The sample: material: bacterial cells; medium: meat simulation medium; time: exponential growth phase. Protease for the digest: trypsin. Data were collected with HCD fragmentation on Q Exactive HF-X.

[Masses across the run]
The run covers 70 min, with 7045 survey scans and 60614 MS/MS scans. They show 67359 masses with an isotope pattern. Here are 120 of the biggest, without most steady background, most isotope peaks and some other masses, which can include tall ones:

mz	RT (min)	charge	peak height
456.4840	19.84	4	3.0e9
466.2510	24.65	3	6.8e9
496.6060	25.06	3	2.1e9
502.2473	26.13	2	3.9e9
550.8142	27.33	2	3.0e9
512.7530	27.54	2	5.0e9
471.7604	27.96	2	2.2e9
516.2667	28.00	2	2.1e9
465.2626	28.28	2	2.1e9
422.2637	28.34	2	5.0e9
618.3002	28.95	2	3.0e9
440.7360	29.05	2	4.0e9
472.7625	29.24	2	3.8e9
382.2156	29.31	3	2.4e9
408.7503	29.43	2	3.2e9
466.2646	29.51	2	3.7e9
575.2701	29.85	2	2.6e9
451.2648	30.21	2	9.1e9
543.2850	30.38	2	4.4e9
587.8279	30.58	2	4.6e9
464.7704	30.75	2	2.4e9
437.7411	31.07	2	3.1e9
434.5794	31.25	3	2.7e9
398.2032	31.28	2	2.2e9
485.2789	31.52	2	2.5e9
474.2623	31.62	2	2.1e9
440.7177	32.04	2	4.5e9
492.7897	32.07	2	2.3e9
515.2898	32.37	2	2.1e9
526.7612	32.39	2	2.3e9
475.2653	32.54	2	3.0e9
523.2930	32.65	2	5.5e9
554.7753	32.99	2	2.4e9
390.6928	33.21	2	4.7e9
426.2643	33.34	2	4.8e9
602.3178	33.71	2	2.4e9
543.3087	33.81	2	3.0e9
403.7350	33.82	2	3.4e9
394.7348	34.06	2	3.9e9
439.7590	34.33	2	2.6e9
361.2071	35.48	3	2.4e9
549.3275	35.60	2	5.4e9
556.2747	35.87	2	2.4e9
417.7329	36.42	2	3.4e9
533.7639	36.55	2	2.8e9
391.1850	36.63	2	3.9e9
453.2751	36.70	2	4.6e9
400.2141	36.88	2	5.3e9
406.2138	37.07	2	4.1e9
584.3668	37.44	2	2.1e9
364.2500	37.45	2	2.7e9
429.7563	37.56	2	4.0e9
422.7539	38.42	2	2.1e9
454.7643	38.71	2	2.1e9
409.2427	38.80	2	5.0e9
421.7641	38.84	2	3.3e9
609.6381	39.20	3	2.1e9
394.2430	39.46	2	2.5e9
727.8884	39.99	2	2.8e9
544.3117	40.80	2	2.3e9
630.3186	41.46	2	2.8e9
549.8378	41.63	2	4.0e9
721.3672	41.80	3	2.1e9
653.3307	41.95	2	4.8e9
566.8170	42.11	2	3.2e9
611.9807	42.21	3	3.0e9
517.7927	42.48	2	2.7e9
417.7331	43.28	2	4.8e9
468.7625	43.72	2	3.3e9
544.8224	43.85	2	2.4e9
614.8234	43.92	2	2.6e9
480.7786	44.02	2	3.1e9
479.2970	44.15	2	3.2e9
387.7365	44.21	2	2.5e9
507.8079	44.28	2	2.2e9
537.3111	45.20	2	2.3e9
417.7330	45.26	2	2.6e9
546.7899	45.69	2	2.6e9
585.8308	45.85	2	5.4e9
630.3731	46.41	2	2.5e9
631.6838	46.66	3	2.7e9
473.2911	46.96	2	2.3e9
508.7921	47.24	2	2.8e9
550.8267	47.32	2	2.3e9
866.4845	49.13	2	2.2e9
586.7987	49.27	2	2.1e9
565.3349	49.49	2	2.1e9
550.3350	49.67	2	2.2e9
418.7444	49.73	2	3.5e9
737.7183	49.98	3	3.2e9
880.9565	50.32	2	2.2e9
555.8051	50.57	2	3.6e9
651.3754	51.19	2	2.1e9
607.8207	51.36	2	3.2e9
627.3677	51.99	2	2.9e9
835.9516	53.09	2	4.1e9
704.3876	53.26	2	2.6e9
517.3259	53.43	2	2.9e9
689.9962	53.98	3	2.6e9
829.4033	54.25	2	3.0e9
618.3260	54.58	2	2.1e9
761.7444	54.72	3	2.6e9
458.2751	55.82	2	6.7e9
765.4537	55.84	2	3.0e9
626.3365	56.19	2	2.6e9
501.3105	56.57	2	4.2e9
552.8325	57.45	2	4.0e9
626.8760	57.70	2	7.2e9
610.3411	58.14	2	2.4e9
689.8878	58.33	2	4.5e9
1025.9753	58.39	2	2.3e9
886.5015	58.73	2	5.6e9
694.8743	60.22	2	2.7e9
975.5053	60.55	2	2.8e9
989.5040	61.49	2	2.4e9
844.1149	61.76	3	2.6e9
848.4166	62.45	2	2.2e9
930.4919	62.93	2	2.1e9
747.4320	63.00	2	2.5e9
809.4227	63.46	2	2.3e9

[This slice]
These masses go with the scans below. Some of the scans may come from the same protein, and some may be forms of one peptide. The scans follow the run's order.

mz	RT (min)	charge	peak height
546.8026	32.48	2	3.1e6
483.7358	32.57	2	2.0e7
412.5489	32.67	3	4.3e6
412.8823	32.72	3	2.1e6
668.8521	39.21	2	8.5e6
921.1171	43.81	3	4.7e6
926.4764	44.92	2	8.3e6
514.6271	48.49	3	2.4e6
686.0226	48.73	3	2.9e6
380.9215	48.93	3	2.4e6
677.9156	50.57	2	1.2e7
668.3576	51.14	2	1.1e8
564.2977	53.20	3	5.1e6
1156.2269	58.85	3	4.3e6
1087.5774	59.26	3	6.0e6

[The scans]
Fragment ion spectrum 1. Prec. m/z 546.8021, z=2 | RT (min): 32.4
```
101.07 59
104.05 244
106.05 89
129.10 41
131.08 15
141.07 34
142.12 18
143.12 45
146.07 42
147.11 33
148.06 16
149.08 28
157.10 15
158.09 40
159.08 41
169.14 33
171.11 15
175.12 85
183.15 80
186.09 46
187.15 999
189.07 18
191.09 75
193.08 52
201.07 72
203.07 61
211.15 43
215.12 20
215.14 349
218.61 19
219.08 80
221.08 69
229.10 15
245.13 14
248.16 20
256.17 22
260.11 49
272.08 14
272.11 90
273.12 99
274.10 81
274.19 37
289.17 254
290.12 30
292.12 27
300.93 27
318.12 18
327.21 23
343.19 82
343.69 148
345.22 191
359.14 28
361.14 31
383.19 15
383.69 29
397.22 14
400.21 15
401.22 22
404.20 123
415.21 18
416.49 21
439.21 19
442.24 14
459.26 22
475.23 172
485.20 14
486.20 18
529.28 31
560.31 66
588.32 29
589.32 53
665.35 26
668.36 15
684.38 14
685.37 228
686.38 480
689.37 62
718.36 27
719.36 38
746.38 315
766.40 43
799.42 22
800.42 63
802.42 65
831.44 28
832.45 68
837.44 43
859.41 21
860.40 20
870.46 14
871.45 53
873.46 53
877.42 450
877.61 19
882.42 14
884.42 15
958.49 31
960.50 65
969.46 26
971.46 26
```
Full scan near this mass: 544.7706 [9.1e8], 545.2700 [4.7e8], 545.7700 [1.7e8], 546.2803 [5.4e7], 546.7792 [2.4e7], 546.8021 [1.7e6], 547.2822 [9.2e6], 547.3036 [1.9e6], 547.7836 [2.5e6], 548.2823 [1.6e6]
Leading candidate: GVVATANYAAR
How sure: 90%
Other candidates: none
Annotated peaks: 175.12 (y1), 665.35 (y6), 766.40 (y7), 837.44 (y8), 157.10 (b2), 256.17 (b3), 327.21 (b4), 158.09 (y1-NH3), 129.10 (a2)

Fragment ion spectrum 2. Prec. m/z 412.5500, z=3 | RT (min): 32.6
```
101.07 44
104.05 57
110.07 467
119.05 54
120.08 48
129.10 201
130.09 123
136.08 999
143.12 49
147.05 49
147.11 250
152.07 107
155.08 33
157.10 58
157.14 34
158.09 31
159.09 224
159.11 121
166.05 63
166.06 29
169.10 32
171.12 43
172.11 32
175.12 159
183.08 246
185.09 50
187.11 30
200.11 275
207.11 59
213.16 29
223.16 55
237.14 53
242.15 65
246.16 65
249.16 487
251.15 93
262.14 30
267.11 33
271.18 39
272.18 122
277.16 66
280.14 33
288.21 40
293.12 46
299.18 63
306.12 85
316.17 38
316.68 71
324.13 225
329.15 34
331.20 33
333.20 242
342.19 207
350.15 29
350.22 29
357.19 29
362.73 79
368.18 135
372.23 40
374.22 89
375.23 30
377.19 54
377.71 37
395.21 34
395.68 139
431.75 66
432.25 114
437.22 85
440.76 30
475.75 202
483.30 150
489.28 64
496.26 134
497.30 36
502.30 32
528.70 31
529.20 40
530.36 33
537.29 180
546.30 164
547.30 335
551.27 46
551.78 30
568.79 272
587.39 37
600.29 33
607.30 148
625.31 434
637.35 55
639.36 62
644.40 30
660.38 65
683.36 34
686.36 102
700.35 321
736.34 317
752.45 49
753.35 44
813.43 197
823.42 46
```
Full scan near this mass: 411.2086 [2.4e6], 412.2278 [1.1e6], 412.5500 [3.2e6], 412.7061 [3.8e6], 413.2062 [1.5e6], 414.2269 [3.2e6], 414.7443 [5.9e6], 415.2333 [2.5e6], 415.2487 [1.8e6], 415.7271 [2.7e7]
Leading candidate: VGEHLYYQAR
How sure: 99%
Other candidates: none
Annotated peaks: 175.12 (y1), 246.16 (y2), 374.22 (y3), 537.29 (y4), 700.35 (y5), 813.43 (y6), 475.75 (y7++), 568.79 (y9++), 157.10 (b2), 158.09 (y1-NH3), 357.19 (y3-NH3), 129.10 (a2), 306.12 (internal GEH-H2O), 324.13 (internal GEH), 437.22 (internal GEHL), 101.07 (imm(Q)), 110.07 (imm(H)), 136.08 (imm(Y))

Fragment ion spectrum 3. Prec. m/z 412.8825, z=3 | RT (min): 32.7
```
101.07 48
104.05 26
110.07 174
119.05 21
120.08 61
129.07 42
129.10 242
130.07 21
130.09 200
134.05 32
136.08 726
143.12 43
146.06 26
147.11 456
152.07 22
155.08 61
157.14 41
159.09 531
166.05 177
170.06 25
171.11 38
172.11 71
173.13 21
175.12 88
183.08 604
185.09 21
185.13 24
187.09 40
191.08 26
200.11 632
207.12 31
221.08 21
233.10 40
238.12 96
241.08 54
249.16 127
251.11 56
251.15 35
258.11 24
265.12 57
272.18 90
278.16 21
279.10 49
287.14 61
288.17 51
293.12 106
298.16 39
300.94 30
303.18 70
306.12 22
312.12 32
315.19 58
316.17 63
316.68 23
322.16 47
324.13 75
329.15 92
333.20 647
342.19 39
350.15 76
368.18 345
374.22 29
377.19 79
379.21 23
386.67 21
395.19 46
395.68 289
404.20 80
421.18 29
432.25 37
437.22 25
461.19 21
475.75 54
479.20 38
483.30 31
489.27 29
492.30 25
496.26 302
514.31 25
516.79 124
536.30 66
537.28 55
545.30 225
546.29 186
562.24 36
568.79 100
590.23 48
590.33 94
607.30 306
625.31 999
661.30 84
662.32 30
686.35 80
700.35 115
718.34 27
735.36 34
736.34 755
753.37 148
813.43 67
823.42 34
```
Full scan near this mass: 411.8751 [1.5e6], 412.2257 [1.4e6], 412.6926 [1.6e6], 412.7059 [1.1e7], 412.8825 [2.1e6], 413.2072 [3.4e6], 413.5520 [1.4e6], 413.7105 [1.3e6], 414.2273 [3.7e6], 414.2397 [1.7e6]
Leading candidate: VGEHLYYQAR isolated at M+1
How sure: 70%
Other candidates: none
Annotated peaks: 175.12 (y1), 374.22 (y3), 537.28 (y4), 700.35 (y5), 813.43 (y6), 475.75 (y7++), 568.79 (y9++), 536.30 (b5), 129.10 (a2), 101.07 (imm(Q)), 110.07 (imm(H)), 136.08 (imm(Y))

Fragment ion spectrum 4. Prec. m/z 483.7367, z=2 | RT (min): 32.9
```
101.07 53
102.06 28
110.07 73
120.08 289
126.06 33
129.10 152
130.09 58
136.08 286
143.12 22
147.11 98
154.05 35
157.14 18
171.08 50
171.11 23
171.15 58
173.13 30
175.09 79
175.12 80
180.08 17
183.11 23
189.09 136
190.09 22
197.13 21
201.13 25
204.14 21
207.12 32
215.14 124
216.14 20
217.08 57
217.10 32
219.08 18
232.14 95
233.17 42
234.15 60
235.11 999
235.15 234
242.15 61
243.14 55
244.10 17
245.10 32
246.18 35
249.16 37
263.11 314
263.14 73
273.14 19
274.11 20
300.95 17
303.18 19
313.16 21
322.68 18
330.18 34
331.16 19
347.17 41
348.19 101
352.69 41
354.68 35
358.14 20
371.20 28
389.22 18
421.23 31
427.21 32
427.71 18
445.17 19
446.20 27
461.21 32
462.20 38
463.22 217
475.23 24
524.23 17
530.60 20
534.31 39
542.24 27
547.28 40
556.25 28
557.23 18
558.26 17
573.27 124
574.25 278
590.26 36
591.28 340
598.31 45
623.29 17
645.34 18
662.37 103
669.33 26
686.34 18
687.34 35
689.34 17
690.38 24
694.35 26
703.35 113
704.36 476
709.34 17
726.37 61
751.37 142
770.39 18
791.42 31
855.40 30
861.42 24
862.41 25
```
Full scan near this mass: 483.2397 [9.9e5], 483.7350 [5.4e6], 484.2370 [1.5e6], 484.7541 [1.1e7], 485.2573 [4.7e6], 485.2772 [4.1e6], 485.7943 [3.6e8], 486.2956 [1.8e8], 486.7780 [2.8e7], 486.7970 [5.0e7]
Leading candidate: DFIQDNSK
How sure: 99%
Other candidates: none
Annotated peaks: 147.11 (y1), 234.15 (y2), 348.19 (y3), 463.22 (y4), 591.28 (y5), 704.36 (y6), 352.69 (y6++), 263.11 (b2), 129.10 (y1-H2O), 130.09 (y1-NH3), 216.14 (y2-H2O), 330.18 (y3-H2O), 331.16 (y3-NH3), 446.20 (y4-NH3), 573.27 (y5-H2O), 574.25 (y5-NH3), 687.34 (y6-NH3), 245.10 (b2-H2O), 235.11 (a2), 475.23 (precursor-NH3++), 242.15 (internal IQ), 244.10 (internal QD), 358.14 (internal QDN), 445.17 (internal QDNS), 101.07 (imm(Q)), 120.08 (imm(F))
Likely also present: SEGFGDEVK [z=2] - 246.18 (y2), 274.11 (b3), 547.28 (y5), 694.35 (y6), 751.37 (y7)

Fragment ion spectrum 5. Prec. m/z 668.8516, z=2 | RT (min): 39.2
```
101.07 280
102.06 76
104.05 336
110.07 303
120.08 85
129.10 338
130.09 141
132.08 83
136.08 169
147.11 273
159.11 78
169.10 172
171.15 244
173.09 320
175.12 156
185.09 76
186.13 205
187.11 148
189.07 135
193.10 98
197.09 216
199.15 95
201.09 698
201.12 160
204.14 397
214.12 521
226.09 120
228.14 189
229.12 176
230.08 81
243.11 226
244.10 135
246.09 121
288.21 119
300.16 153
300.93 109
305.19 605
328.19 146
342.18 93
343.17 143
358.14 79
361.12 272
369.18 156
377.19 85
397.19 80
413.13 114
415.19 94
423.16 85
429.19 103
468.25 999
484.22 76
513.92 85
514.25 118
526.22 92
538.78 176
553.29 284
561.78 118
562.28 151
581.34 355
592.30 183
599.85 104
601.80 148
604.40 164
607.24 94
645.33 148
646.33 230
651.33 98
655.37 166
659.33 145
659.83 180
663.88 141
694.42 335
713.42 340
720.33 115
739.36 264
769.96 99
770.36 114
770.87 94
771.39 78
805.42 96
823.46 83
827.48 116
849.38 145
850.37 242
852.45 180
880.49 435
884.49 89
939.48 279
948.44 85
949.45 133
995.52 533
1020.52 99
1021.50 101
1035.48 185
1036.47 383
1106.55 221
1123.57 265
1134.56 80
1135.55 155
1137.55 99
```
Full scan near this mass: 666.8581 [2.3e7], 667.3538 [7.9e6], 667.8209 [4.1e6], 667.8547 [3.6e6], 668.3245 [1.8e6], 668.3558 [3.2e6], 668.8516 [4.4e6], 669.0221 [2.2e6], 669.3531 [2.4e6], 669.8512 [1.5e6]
Leading candidate: VNQDGELIYTGK
How sure: 99%
Other candidates: none
Annotated peaks: 147.11 (y1), 204.14 (y2), 305.19 (y3), 468.25 (y4), 581.34 (y5), 694.42 (y6), 823.46 (y7), 880.49 (y8), 995.52 (y9), 1123.57 (y10), 214.12 (b2), 342.18 (b3), 129.10 (y1-H2O), 130.09 (y1-NH3), 187.11 (y2-NH3), 1106.55 (y10-NH3), 553.29 (y10-H2O++), 197.09 (b2-NH3), 186.13 (a2), 300.16 (internal GEL), 358.14 (internal NQD), 415.19 (internal DGEL), 101.07 (imm(Q)), 102.06 (imm(E)), 136.08 (imm(Y))

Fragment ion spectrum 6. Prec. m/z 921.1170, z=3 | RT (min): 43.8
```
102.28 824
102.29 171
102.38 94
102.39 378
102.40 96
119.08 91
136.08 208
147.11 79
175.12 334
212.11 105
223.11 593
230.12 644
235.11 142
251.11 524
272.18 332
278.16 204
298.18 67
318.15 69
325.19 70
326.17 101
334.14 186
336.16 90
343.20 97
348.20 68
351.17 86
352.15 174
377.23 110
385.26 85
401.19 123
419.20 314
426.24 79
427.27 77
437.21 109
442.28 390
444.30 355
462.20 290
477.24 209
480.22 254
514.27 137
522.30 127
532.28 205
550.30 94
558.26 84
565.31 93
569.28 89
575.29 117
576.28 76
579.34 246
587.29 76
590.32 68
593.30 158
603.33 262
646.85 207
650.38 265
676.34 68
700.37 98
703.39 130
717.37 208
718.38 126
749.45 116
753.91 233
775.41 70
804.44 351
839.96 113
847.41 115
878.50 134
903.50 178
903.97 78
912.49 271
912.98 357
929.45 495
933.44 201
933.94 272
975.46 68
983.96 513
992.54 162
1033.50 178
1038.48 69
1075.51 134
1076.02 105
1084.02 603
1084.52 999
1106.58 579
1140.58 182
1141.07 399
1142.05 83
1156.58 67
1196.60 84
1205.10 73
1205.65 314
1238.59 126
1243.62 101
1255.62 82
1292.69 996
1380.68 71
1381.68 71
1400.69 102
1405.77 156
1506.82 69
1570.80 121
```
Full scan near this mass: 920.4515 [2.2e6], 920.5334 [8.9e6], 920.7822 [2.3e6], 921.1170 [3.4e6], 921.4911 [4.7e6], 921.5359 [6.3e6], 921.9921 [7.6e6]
Leading candidate: SYTQITVTGDNAQHSNLPDNPEVMK isolated at M+2
How sure: 99%
Other candidates: none
Annotated peaks: 147.11 (y1), 278.16 (y2), 377.23 (y3), 603.33 (y5), 717.37 (y6), 929.45 (y8), 1156.58 (y10), 1243.62 (y11), 1380.68 (y12), 847.41 (y15++), 933.44 (y17++), 983.96 (y18++), 1033.50 (y19++), 1084.02 (y20++), 251.11 (b2), 352.15 (b3), 480.22 (b4), 593.30 (b5), 975.46 (y18-NH3++), 1075.51 (y20-NH3++), 334.14 (b3-H2O), 462.20 (b4-H2O), 575.29 (b5-H2O), 676.34 (b6-H2O), 775.41 (b7-H2O), 223.11 (a2), 565.31 (a5), 325.19 (internal NLP), 326.17 (internal LPD), 343.20 (internal TQI), 136.08 (imm(Y)), 933.94 (y17++ isotope), 1084.52 (y20++ isotope), 1381.68 (y12 isotope)

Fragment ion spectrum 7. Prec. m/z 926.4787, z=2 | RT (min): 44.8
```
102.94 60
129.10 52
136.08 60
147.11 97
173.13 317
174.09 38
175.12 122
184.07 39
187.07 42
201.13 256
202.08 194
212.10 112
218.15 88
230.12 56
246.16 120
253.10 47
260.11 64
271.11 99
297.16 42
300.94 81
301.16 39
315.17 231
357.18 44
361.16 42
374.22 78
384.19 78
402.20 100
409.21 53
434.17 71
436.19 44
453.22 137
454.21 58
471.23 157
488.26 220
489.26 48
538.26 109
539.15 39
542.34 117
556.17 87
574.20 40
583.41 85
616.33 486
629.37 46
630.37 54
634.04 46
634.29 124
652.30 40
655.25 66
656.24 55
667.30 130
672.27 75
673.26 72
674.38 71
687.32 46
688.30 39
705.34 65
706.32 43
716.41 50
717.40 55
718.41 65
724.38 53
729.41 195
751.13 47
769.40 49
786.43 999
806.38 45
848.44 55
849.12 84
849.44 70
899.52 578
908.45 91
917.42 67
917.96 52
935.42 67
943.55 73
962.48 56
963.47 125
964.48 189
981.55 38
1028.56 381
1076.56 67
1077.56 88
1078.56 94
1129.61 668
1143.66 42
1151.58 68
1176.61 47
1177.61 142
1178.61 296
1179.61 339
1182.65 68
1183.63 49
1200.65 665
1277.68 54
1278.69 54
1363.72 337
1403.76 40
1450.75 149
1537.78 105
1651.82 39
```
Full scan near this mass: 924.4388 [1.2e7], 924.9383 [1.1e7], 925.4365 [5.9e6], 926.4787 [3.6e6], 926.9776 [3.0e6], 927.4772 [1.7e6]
Leading candidate: SINSSYATELGIQNQAR
How sure: 99%
Other candidates: none
Annotated peaks: 175.12 (y1), 246.16 (y2), 374.22 (y3), 488.26 (y4), 616.33 (y5), 729.41 (y6), 786.43 (y7), 899.52 (y8), 1028.56 (y9), 1129.61 (y10), 1200.65 (y11), 1363.72 (y12), 1450.75 (y13), 1537.78 (y14), 1651.82 (y15), 201.13 (b2), 315.17 (b3), 402.20 (b4), 652.30 (b6), 769.40 (y7-NH3), 1182.65 (y11-H2O), 1183.63 (y11-NH3), 297.16 (b3-H2O), 384.19 (b4-H2O), 471.23 (b5-H2O), 634.29 (b6-H2O), 806.38 (b8-H2O), 935.42 (b9-H2O), 173.13 (a2), 917.96 (precursor-NH3++), 174.09 (internal NS-CO), 184.07 (internal NS-H2O), 202.08 (internal NS), 136.08 (imm(Y))

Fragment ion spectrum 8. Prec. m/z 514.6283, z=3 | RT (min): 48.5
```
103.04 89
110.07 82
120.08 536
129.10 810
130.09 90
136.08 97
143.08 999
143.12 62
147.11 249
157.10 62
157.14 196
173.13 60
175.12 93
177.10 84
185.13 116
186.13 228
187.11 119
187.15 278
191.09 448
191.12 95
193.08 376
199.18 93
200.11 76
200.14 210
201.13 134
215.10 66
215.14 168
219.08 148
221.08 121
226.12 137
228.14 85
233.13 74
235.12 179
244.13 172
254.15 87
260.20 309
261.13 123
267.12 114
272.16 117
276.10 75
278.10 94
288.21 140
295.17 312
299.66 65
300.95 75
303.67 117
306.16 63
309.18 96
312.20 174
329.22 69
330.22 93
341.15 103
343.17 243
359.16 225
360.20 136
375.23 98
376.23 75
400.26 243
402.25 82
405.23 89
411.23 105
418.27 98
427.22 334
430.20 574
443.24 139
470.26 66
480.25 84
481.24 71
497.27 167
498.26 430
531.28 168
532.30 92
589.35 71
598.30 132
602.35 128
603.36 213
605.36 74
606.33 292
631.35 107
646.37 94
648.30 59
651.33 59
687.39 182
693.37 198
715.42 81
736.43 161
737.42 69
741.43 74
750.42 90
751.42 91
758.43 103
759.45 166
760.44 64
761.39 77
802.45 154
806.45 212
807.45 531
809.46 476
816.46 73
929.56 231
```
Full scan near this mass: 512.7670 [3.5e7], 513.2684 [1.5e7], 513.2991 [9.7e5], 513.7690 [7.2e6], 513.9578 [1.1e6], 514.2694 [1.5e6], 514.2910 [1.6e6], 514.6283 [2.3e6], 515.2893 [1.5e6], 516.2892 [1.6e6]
Leading candidate: LAPHAVFLSPNFTK
How sure: 90%
Other candidates: none
Annotated peaks: 147.11 (y1), 606.33 (y5), 303.67 (y5++), 693.37 (y6), 806.45 (y7), 185.13 (b2), 736.43 (b7), 129.10 (y1-H2O), 130.09 (y1-NH3), 157.14 (a2), 110.07 (imm(H)), 120.08 (imm(F))

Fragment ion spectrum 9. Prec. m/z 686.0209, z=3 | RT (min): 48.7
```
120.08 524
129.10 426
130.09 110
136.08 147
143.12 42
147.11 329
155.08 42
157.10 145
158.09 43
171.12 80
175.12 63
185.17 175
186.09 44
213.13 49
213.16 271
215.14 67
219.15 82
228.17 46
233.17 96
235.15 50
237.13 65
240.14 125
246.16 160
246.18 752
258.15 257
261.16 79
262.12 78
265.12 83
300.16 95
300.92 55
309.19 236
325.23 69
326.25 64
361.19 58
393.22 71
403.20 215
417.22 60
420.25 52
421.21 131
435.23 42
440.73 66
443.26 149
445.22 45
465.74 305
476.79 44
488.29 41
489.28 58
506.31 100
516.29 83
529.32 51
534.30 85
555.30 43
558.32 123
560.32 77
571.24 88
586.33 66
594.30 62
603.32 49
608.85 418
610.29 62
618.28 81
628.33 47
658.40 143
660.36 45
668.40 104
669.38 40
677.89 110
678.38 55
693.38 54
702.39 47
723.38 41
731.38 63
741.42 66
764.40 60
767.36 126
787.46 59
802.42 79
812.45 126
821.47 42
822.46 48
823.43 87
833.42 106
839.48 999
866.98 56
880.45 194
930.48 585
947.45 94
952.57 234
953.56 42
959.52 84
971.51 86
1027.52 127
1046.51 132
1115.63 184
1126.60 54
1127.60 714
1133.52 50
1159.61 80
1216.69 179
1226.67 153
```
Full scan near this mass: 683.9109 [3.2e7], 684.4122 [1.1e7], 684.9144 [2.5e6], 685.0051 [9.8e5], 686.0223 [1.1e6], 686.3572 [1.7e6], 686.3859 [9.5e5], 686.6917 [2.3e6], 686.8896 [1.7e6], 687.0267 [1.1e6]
Leading candidate: NSHMTPVIFVPGSEATVNR
How sure: 99%
Other candidates: none
Annotated peaks: 175.12 (y1), 489.28 (y4), 560.32 (y5), 833.42 (y8), 417.22 (y8++), 930.48 (y9), 465.74 (y9++), 971.51 (y18++), 571.24 (b5), 767.36 (b7), 880.45 (b8), 440.73 (b8++), 1027.52 (b9), 158.09 (y1-NH3), 603.32 (b11-H2O++), 120.08 (imm(F))

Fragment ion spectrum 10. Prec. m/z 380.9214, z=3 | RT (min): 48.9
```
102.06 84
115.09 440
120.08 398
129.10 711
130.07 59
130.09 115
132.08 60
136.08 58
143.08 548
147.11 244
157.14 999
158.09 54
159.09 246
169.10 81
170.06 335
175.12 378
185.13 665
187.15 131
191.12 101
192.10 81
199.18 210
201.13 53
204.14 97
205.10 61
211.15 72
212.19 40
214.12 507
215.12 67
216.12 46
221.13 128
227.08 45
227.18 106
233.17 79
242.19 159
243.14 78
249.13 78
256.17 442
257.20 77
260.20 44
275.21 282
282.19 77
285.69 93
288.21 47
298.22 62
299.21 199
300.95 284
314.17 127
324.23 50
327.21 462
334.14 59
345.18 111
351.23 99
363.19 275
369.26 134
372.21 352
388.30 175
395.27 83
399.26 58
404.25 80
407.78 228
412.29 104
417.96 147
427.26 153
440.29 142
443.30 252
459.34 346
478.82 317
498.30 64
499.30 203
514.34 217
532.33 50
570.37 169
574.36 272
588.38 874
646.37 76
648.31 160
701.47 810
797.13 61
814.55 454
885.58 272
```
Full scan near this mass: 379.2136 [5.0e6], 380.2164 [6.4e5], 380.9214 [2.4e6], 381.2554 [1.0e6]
Leading candidate: LAAALIEALKK
How sure: 99%
Other candidates: none
Annotated peaks: 147.11 (y1), 275.21 (y2), 388.30 (y3), 459.34 (y4), 588.38 (y5), 701.47 (y6), 351.23 (y6++), 814.55 (y7), 407.78 (y7++), 443.30 (y8++), 478.82 (y9++), 514.34 (y10++), 185.13 (b2), 256.17 (b3), 327.21 (b4), 440.29 (b5), 129.10 (y1-H2O), 130.09 (y1-NH3), 257.20 (y2-H2O), 570.37 (y5-H2O), 285.69 (y5-H2O++), 399.26 (y7-NH3++), 157.14 (a2), 299.21 (a4), 412.29 (a5), 115.09 (internal AA-CO), 143.08 (internal AA), 199.18 (internal LI-CO), 214.12 (internal AAA), 227.18 (internal LI), 242.19 (internal LK), 243.14 (internal IE), 298.22 (internal ALI), 314.17 (internal IEA), 369.26 (internal AALI), 427.26 (internal ALIE), 102.06 (imm(E))

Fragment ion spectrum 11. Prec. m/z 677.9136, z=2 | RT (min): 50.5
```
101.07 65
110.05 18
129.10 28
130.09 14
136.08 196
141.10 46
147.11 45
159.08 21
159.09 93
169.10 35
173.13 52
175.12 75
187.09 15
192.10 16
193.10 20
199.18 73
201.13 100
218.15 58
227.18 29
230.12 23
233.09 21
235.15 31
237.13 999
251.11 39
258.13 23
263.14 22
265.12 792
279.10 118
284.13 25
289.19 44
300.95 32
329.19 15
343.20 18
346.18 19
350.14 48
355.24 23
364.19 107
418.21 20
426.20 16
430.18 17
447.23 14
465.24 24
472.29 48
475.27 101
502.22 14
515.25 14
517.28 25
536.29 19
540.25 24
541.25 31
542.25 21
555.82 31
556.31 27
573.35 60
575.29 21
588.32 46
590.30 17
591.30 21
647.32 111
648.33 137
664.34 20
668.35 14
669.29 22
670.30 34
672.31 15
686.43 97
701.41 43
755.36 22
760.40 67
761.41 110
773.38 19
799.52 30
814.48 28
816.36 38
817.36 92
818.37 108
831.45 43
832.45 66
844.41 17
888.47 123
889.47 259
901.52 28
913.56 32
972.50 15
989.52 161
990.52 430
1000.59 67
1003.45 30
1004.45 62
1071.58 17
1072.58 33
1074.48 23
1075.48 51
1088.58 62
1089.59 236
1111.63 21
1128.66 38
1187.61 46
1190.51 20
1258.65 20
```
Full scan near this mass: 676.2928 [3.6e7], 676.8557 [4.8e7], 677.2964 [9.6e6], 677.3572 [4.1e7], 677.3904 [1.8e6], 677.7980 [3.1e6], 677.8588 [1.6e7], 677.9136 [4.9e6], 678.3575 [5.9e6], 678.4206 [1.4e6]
Leading candidate: LIQSNIITPLSR
How sure: 90%
Other candidates: none
Annotated peaks: 175.12 (y1), 472.29 (y4), 573.35 (y5), 686.43 (y6), 913.56 (y8), 1000.59 (y9), 1128.66 (y10), 227.18 (b2), 355.24 (b3), 556.31 (b5), 1111.63 (y10-NH3), 555.82 (y10-H2O++), 199.18 (a2), 101.07 (imm(Q))

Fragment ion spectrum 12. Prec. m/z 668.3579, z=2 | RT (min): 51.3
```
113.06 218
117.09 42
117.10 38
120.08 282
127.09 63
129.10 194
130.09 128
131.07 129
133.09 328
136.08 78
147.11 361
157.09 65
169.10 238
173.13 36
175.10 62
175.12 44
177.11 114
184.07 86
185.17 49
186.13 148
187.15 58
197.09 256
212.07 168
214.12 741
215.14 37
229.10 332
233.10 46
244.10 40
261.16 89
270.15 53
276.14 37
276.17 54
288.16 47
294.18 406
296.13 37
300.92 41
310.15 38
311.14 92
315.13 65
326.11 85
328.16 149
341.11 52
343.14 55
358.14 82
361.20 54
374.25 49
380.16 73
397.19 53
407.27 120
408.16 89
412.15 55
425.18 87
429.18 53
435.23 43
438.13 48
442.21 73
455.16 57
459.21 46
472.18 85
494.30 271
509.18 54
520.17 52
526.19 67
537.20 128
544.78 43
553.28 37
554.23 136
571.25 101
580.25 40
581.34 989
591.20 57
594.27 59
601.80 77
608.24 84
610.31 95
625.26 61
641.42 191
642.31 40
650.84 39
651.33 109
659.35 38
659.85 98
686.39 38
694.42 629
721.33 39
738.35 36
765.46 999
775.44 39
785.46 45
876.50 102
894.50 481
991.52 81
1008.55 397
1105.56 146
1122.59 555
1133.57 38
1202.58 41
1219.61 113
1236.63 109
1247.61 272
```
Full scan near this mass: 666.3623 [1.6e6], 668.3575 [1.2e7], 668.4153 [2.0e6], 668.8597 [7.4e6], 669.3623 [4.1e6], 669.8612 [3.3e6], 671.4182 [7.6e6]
Leading candidate: VNNNEAISSLFK
How sure: 99%
Other candidates: none
Annotated peaks: 147.11 (y1), 294.18 (y2), 407.27 (y3), 494.30 (y4), 581.34 (y5), 694.42 (y6), 765.46 (y7), 894.50 (y8), 1008.55 (y9), 1122.59 (y10), 1236.63 (y11), 214.12 (b2), 328.16 (b3), 442.21 (b4), 571.25 (b5), 129.10 (y1-H2O), 130.09 (y1-NH3), 276.17 (y2-H2O), 876.50 (y8-H2O), 991.52 (y9-NH3), 1105.56 (y10-NH3), 1219.61 (y11-NH3), 610.31 (y11-NH3++), 197.09 (b2-NH3), 310.15 (b3-H2O), 311.14 (b3-NH3), 425.18 (b4-NH3), 554.23 (b5-NH3), 625.26 (b6-NH3), 738.35 (b7-NH3), 186.13 (a2), 659.35 (precursor-H2O++), 659.85 (precursor-NH3++), 229.10 (internal NN), 244.10 (internal NE), 261.16 (internal LF), 270.15 (internal ISS-H2O), 288.16 (internal ISS), 315.13 (internal NEA), 343.14 (internal NNN), 358.14 (internal NNE), 429.18 (internal NNEA), 435.23 (internal SSLF), 472.18 (internal NNNE), 120.08 (imm(F))

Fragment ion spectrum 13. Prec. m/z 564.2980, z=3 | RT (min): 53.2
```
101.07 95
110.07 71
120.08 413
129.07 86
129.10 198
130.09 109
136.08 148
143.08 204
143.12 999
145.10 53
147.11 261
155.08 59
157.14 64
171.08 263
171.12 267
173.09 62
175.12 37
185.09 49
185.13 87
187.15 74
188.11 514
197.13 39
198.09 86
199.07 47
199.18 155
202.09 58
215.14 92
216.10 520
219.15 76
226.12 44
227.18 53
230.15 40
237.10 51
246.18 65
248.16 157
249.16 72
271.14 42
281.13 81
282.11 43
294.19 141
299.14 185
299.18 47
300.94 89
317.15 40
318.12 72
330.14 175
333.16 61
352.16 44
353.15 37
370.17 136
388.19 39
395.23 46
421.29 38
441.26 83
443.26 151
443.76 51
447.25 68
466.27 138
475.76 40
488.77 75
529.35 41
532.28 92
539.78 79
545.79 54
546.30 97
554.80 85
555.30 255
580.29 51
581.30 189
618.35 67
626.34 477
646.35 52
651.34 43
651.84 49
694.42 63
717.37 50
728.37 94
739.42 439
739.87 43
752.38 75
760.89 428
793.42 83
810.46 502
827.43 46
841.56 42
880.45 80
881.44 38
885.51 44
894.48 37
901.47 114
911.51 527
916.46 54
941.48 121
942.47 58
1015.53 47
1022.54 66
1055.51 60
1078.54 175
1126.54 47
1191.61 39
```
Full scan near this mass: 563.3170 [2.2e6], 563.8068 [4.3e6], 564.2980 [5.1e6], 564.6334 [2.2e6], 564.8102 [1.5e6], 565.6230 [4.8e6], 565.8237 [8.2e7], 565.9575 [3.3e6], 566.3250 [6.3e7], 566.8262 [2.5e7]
Leading candidate: AVSNQIHNVFDAFTK
How sure: 99%
Other candidates: none
Annotated peaks: 147.11 (y1), 248.16 (y2), 395.23 (y3), 466.27 (y4), 581.30 (y5), 728.37 (y6), 827.43 (y7), 941.48 (y8), 1078.54 (y9), 539.78 (y9++), 1191.61 (y10), 717.37 (y12++), 760.89 (y13++), 171.12 (b2), 129.10 (y1-H2O), 130.09 (y1-NH3), 651.34 (y11-H2O++), 651.84 (y11-NH3++), 752.38 (y13-NH3++), 143.12 (a2), 230.15 (a3), 330.14 (internal SNQ), 101.07 (imm(Q)), 110.07 (imm(H)), 120.08 (imm(F))
Likely also present: NTTAIANFFK [z=2] - 216.10 (b2), 294.19 (y2), 317.15 (b3), 388.19 (b4), 441.26 (y3), 555.30 (y4), 626.34 (y5), 739.42 (y6), 810.46 (y7), 911.51 (y8)

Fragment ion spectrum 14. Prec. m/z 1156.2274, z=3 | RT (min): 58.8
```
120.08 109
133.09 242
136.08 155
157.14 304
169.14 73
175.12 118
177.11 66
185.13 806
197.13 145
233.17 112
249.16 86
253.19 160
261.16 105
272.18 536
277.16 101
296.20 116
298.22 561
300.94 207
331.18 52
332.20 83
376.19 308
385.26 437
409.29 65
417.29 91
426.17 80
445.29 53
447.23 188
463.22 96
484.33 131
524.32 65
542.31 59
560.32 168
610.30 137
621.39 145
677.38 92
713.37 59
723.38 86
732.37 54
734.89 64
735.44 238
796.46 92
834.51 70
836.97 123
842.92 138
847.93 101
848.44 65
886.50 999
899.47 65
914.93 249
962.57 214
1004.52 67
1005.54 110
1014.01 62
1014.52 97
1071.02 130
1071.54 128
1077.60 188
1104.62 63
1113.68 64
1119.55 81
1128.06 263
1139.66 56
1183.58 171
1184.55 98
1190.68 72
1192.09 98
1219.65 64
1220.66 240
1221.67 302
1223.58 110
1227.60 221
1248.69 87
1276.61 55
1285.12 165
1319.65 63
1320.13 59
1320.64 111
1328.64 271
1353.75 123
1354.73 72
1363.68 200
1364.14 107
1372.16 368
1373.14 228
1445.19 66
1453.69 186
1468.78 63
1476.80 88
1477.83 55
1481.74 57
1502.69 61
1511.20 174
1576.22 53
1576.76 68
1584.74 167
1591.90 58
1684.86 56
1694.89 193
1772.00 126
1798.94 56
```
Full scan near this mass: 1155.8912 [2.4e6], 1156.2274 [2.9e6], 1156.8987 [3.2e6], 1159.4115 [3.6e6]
Leading candidate: IAIFDYSSDAQNNNDLSEDYIDQVNHVLPR isolated at M+1
How sure: 99%
Other candidates: none
Annotated peaks: 175.12 (y1), 272.18 (y2), 385.26 (y3), 484.33 (y4), 621.39 (y5), 735.44 (y6), 834.51 (y7), 962.57 (y8), 1077.60 (y9), 1190.68 (y10), 1353.75 (y11), 677.38 (y11++), 1468.78 (y12), 734.89 (y12++), 1684.86 (y14), 842.92 (y14++), 899.47 (y15++), 1014.01 (y17++), 1071.02 (y18++), 1128.06 (y19++), 1192.09 (y20++), 1227.60 (y21++), 1285.12 (y22++), 1328.64 (y23++), 1372.16 (y24++), 1453.69 (y25++), 1511.20 (y26++), 1584.74 (y27++), 185.13 (b2), 298.22 (b3), 445.29 (b4), 560.32 (b5), 723.38 (b6), 1119.55 (y19-NH3++), 1183.58 (y20-NH3++), 1276.61 (y22-NH3++), 1319.65 (y23-H2O++), 1320.13 (y23-NH3++), 1445.19 (y25-NH3++), 1502.69 (y26-NH3++), 1576.22 (y27-NH3++), 542.31 (b5-H2O), 157.14 (a2), 417.29 (a4), 233.17 (internal IF-CO), 249.16 (internal YI-CO), 261.16 (internal IF), 277.16 (internal YI), 332.20 (internal AIF), 376.19 (internal IFD), 426.17 (internal FDY), 447.23 (internal AIFD), 120.08 (imm(F)), 136.08 (imm(Y)), 1014.52 (y17++ isotope), 1320.64 (y23-NH3++ isotope)

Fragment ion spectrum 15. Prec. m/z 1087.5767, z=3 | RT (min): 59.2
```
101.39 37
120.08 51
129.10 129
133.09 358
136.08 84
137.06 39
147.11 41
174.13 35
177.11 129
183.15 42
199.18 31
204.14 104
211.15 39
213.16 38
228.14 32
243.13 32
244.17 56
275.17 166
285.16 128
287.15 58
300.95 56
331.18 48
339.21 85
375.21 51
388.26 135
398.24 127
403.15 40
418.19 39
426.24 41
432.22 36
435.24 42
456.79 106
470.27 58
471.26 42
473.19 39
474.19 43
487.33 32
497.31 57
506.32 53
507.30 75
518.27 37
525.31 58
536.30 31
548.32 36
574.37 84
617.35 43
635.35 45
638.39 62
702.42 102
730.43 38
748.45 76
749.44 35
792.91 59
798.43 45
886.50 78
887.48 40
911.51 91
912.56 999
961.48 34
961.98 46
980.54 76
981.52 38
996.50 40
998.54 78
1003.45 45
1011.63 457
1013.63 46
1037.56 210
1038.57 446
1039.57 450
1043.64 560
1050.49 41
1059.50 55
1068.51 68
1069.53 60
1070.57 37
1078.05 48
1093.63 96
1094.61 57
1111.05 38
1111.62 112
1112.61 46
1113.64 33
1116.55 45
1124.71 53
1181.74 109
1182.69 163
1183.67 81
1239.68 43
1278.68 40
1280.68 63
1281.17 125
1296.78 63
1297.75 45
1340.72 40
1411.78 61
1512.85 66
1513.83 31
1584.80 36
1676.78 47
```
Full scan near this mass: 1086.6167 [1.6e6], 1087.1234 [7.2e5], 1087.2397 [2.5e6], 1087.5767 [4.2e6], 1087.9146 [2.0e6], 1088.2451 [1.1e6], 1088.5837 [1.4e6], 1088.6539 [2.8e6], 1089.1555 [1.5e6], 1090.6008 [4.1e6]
Leading candidate: IPSHLTVYSIAGTEDYTDDGIVPIQSVIAGK isolated at M+1
How sure: 99%
Other candidates: none
Annotated peaks: 147.11 (y1), 204.14 (y2), 275.17 (y3), 388.26 (y4), 487.33 (y5), 244.17 (y5++), 574.37 (y6), 702.42 (y7), 912.56 (y9), 456.79 (y9++), 1011.63 (y10), 506.32 (y10++), 1124.71 (y11), 1181.74 (y12), 1296.78 (y13), 1411.78 (y14), 1512.85 (y15), 211.15 (b2), 435.24 (b4), 548.32 (b5), 748.45 (b7), 911.51 (b8), 998.54 (b9), 1111.62 (b10), 1239.68 (b12), 1340.72 (b13), 1584.80 (b15), 792.91 (b15++), 1068.51 (b20++), 129.10 (y1-H2O), 497.31 (y10-H2O++), 730.43 (b7-H2O), 980.54 (b9-H2O), 1093.63 (b10-H2O), 1059.50 (b20-H2O++), 183.15 (a2), 339.21 (internal PIQ), 403.15 (internal GTED), 426.24 (internal PIQS), 525.31 (internal PIQSV), 635.35 (internal PSHLTV), 638.39 (internal PIQSVI), 136.08 (imm(Y))

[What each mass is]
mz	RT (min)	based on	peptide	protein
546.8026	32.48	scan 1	GVVATANYAAR	dinB
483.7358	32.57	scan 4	DFIQDNSK	Alpha/beta hydrolase superfamily protein (A0ABP2B321)
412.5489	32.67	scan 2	VGEHLYYQAR	dinB
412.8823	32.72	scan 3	VGEHLYYQAR isolated at M+1 (uncertain)	dinB, if the peptide is right
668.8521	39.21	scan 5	VNQDGELIYTGK	Alpha/beta hydrolase superfamily protein (A0ABP2B321)
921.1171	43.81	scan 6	SYTQITVTGDNAQHSNLPDNPEVMK isolated at M+2	Alpha/beta hydrolase superfamily protein (A0ABP2B321)
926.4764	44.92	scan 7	SINSSYATELGIQNQAR	SAM-dependent methyltransferase (A0A9Q3SZZ5)
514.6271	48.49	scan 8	LAPHAVFLSPNFTK	dinB
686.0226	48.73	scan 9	NSHMTPVIFVPGSEATVNR	Alpha/beta hydrolase superfamily protein (A0ABP2B321)
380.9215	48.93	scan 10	LAAALIEALKK	dinB
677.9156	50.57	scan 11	LIQSNIITPLSR	Alpha/beta hydrolase superfamily protein (A0ABP2B321)
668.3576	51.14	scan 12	VNNNEAISSLFK	prs
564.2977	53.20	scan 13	AVSNQIHNVFDAFTK	dinB
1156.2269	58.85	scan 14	IAIFDYSSDAQNNNDLSEDYIDQVNHVLPR isolated at M+1	SAM-dependent methyltransferase (A0A9Q3SZZ5)
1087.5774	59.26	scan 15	IPSHLTVYSIAGTEDYTDDGIVPIQSVIAGK isolated at M+1	Alpha/beta hydrolase superfamily protein (A0ABP2B321)

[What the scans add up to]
- Scans 1, 2, 8, 10 and 13: 5 peptides of DNA polymerase IV (dinB, A0A9Q3SZ99). These scans cover residues 51-61, 77-90, 93-107, 227-236 and 275-285 of its 361 residues. Scan 3 may belong here too.
- Scans 4, 5, 6, 9, 11 and 15: 6 peptides of Alpha/beta hydrolase superfamily protein (C122C_0449, A0ABP2B321). These scans cover residues 41-59, 81-92, 192-230 and 239-275 of its 279 residues.
- Scans 7 and 14: 2 peptides of SAM-dependent methyltransferase (C122C_1850, A0A9Q3SZZ5). These scans cover residues 79-125 of its 173 residues.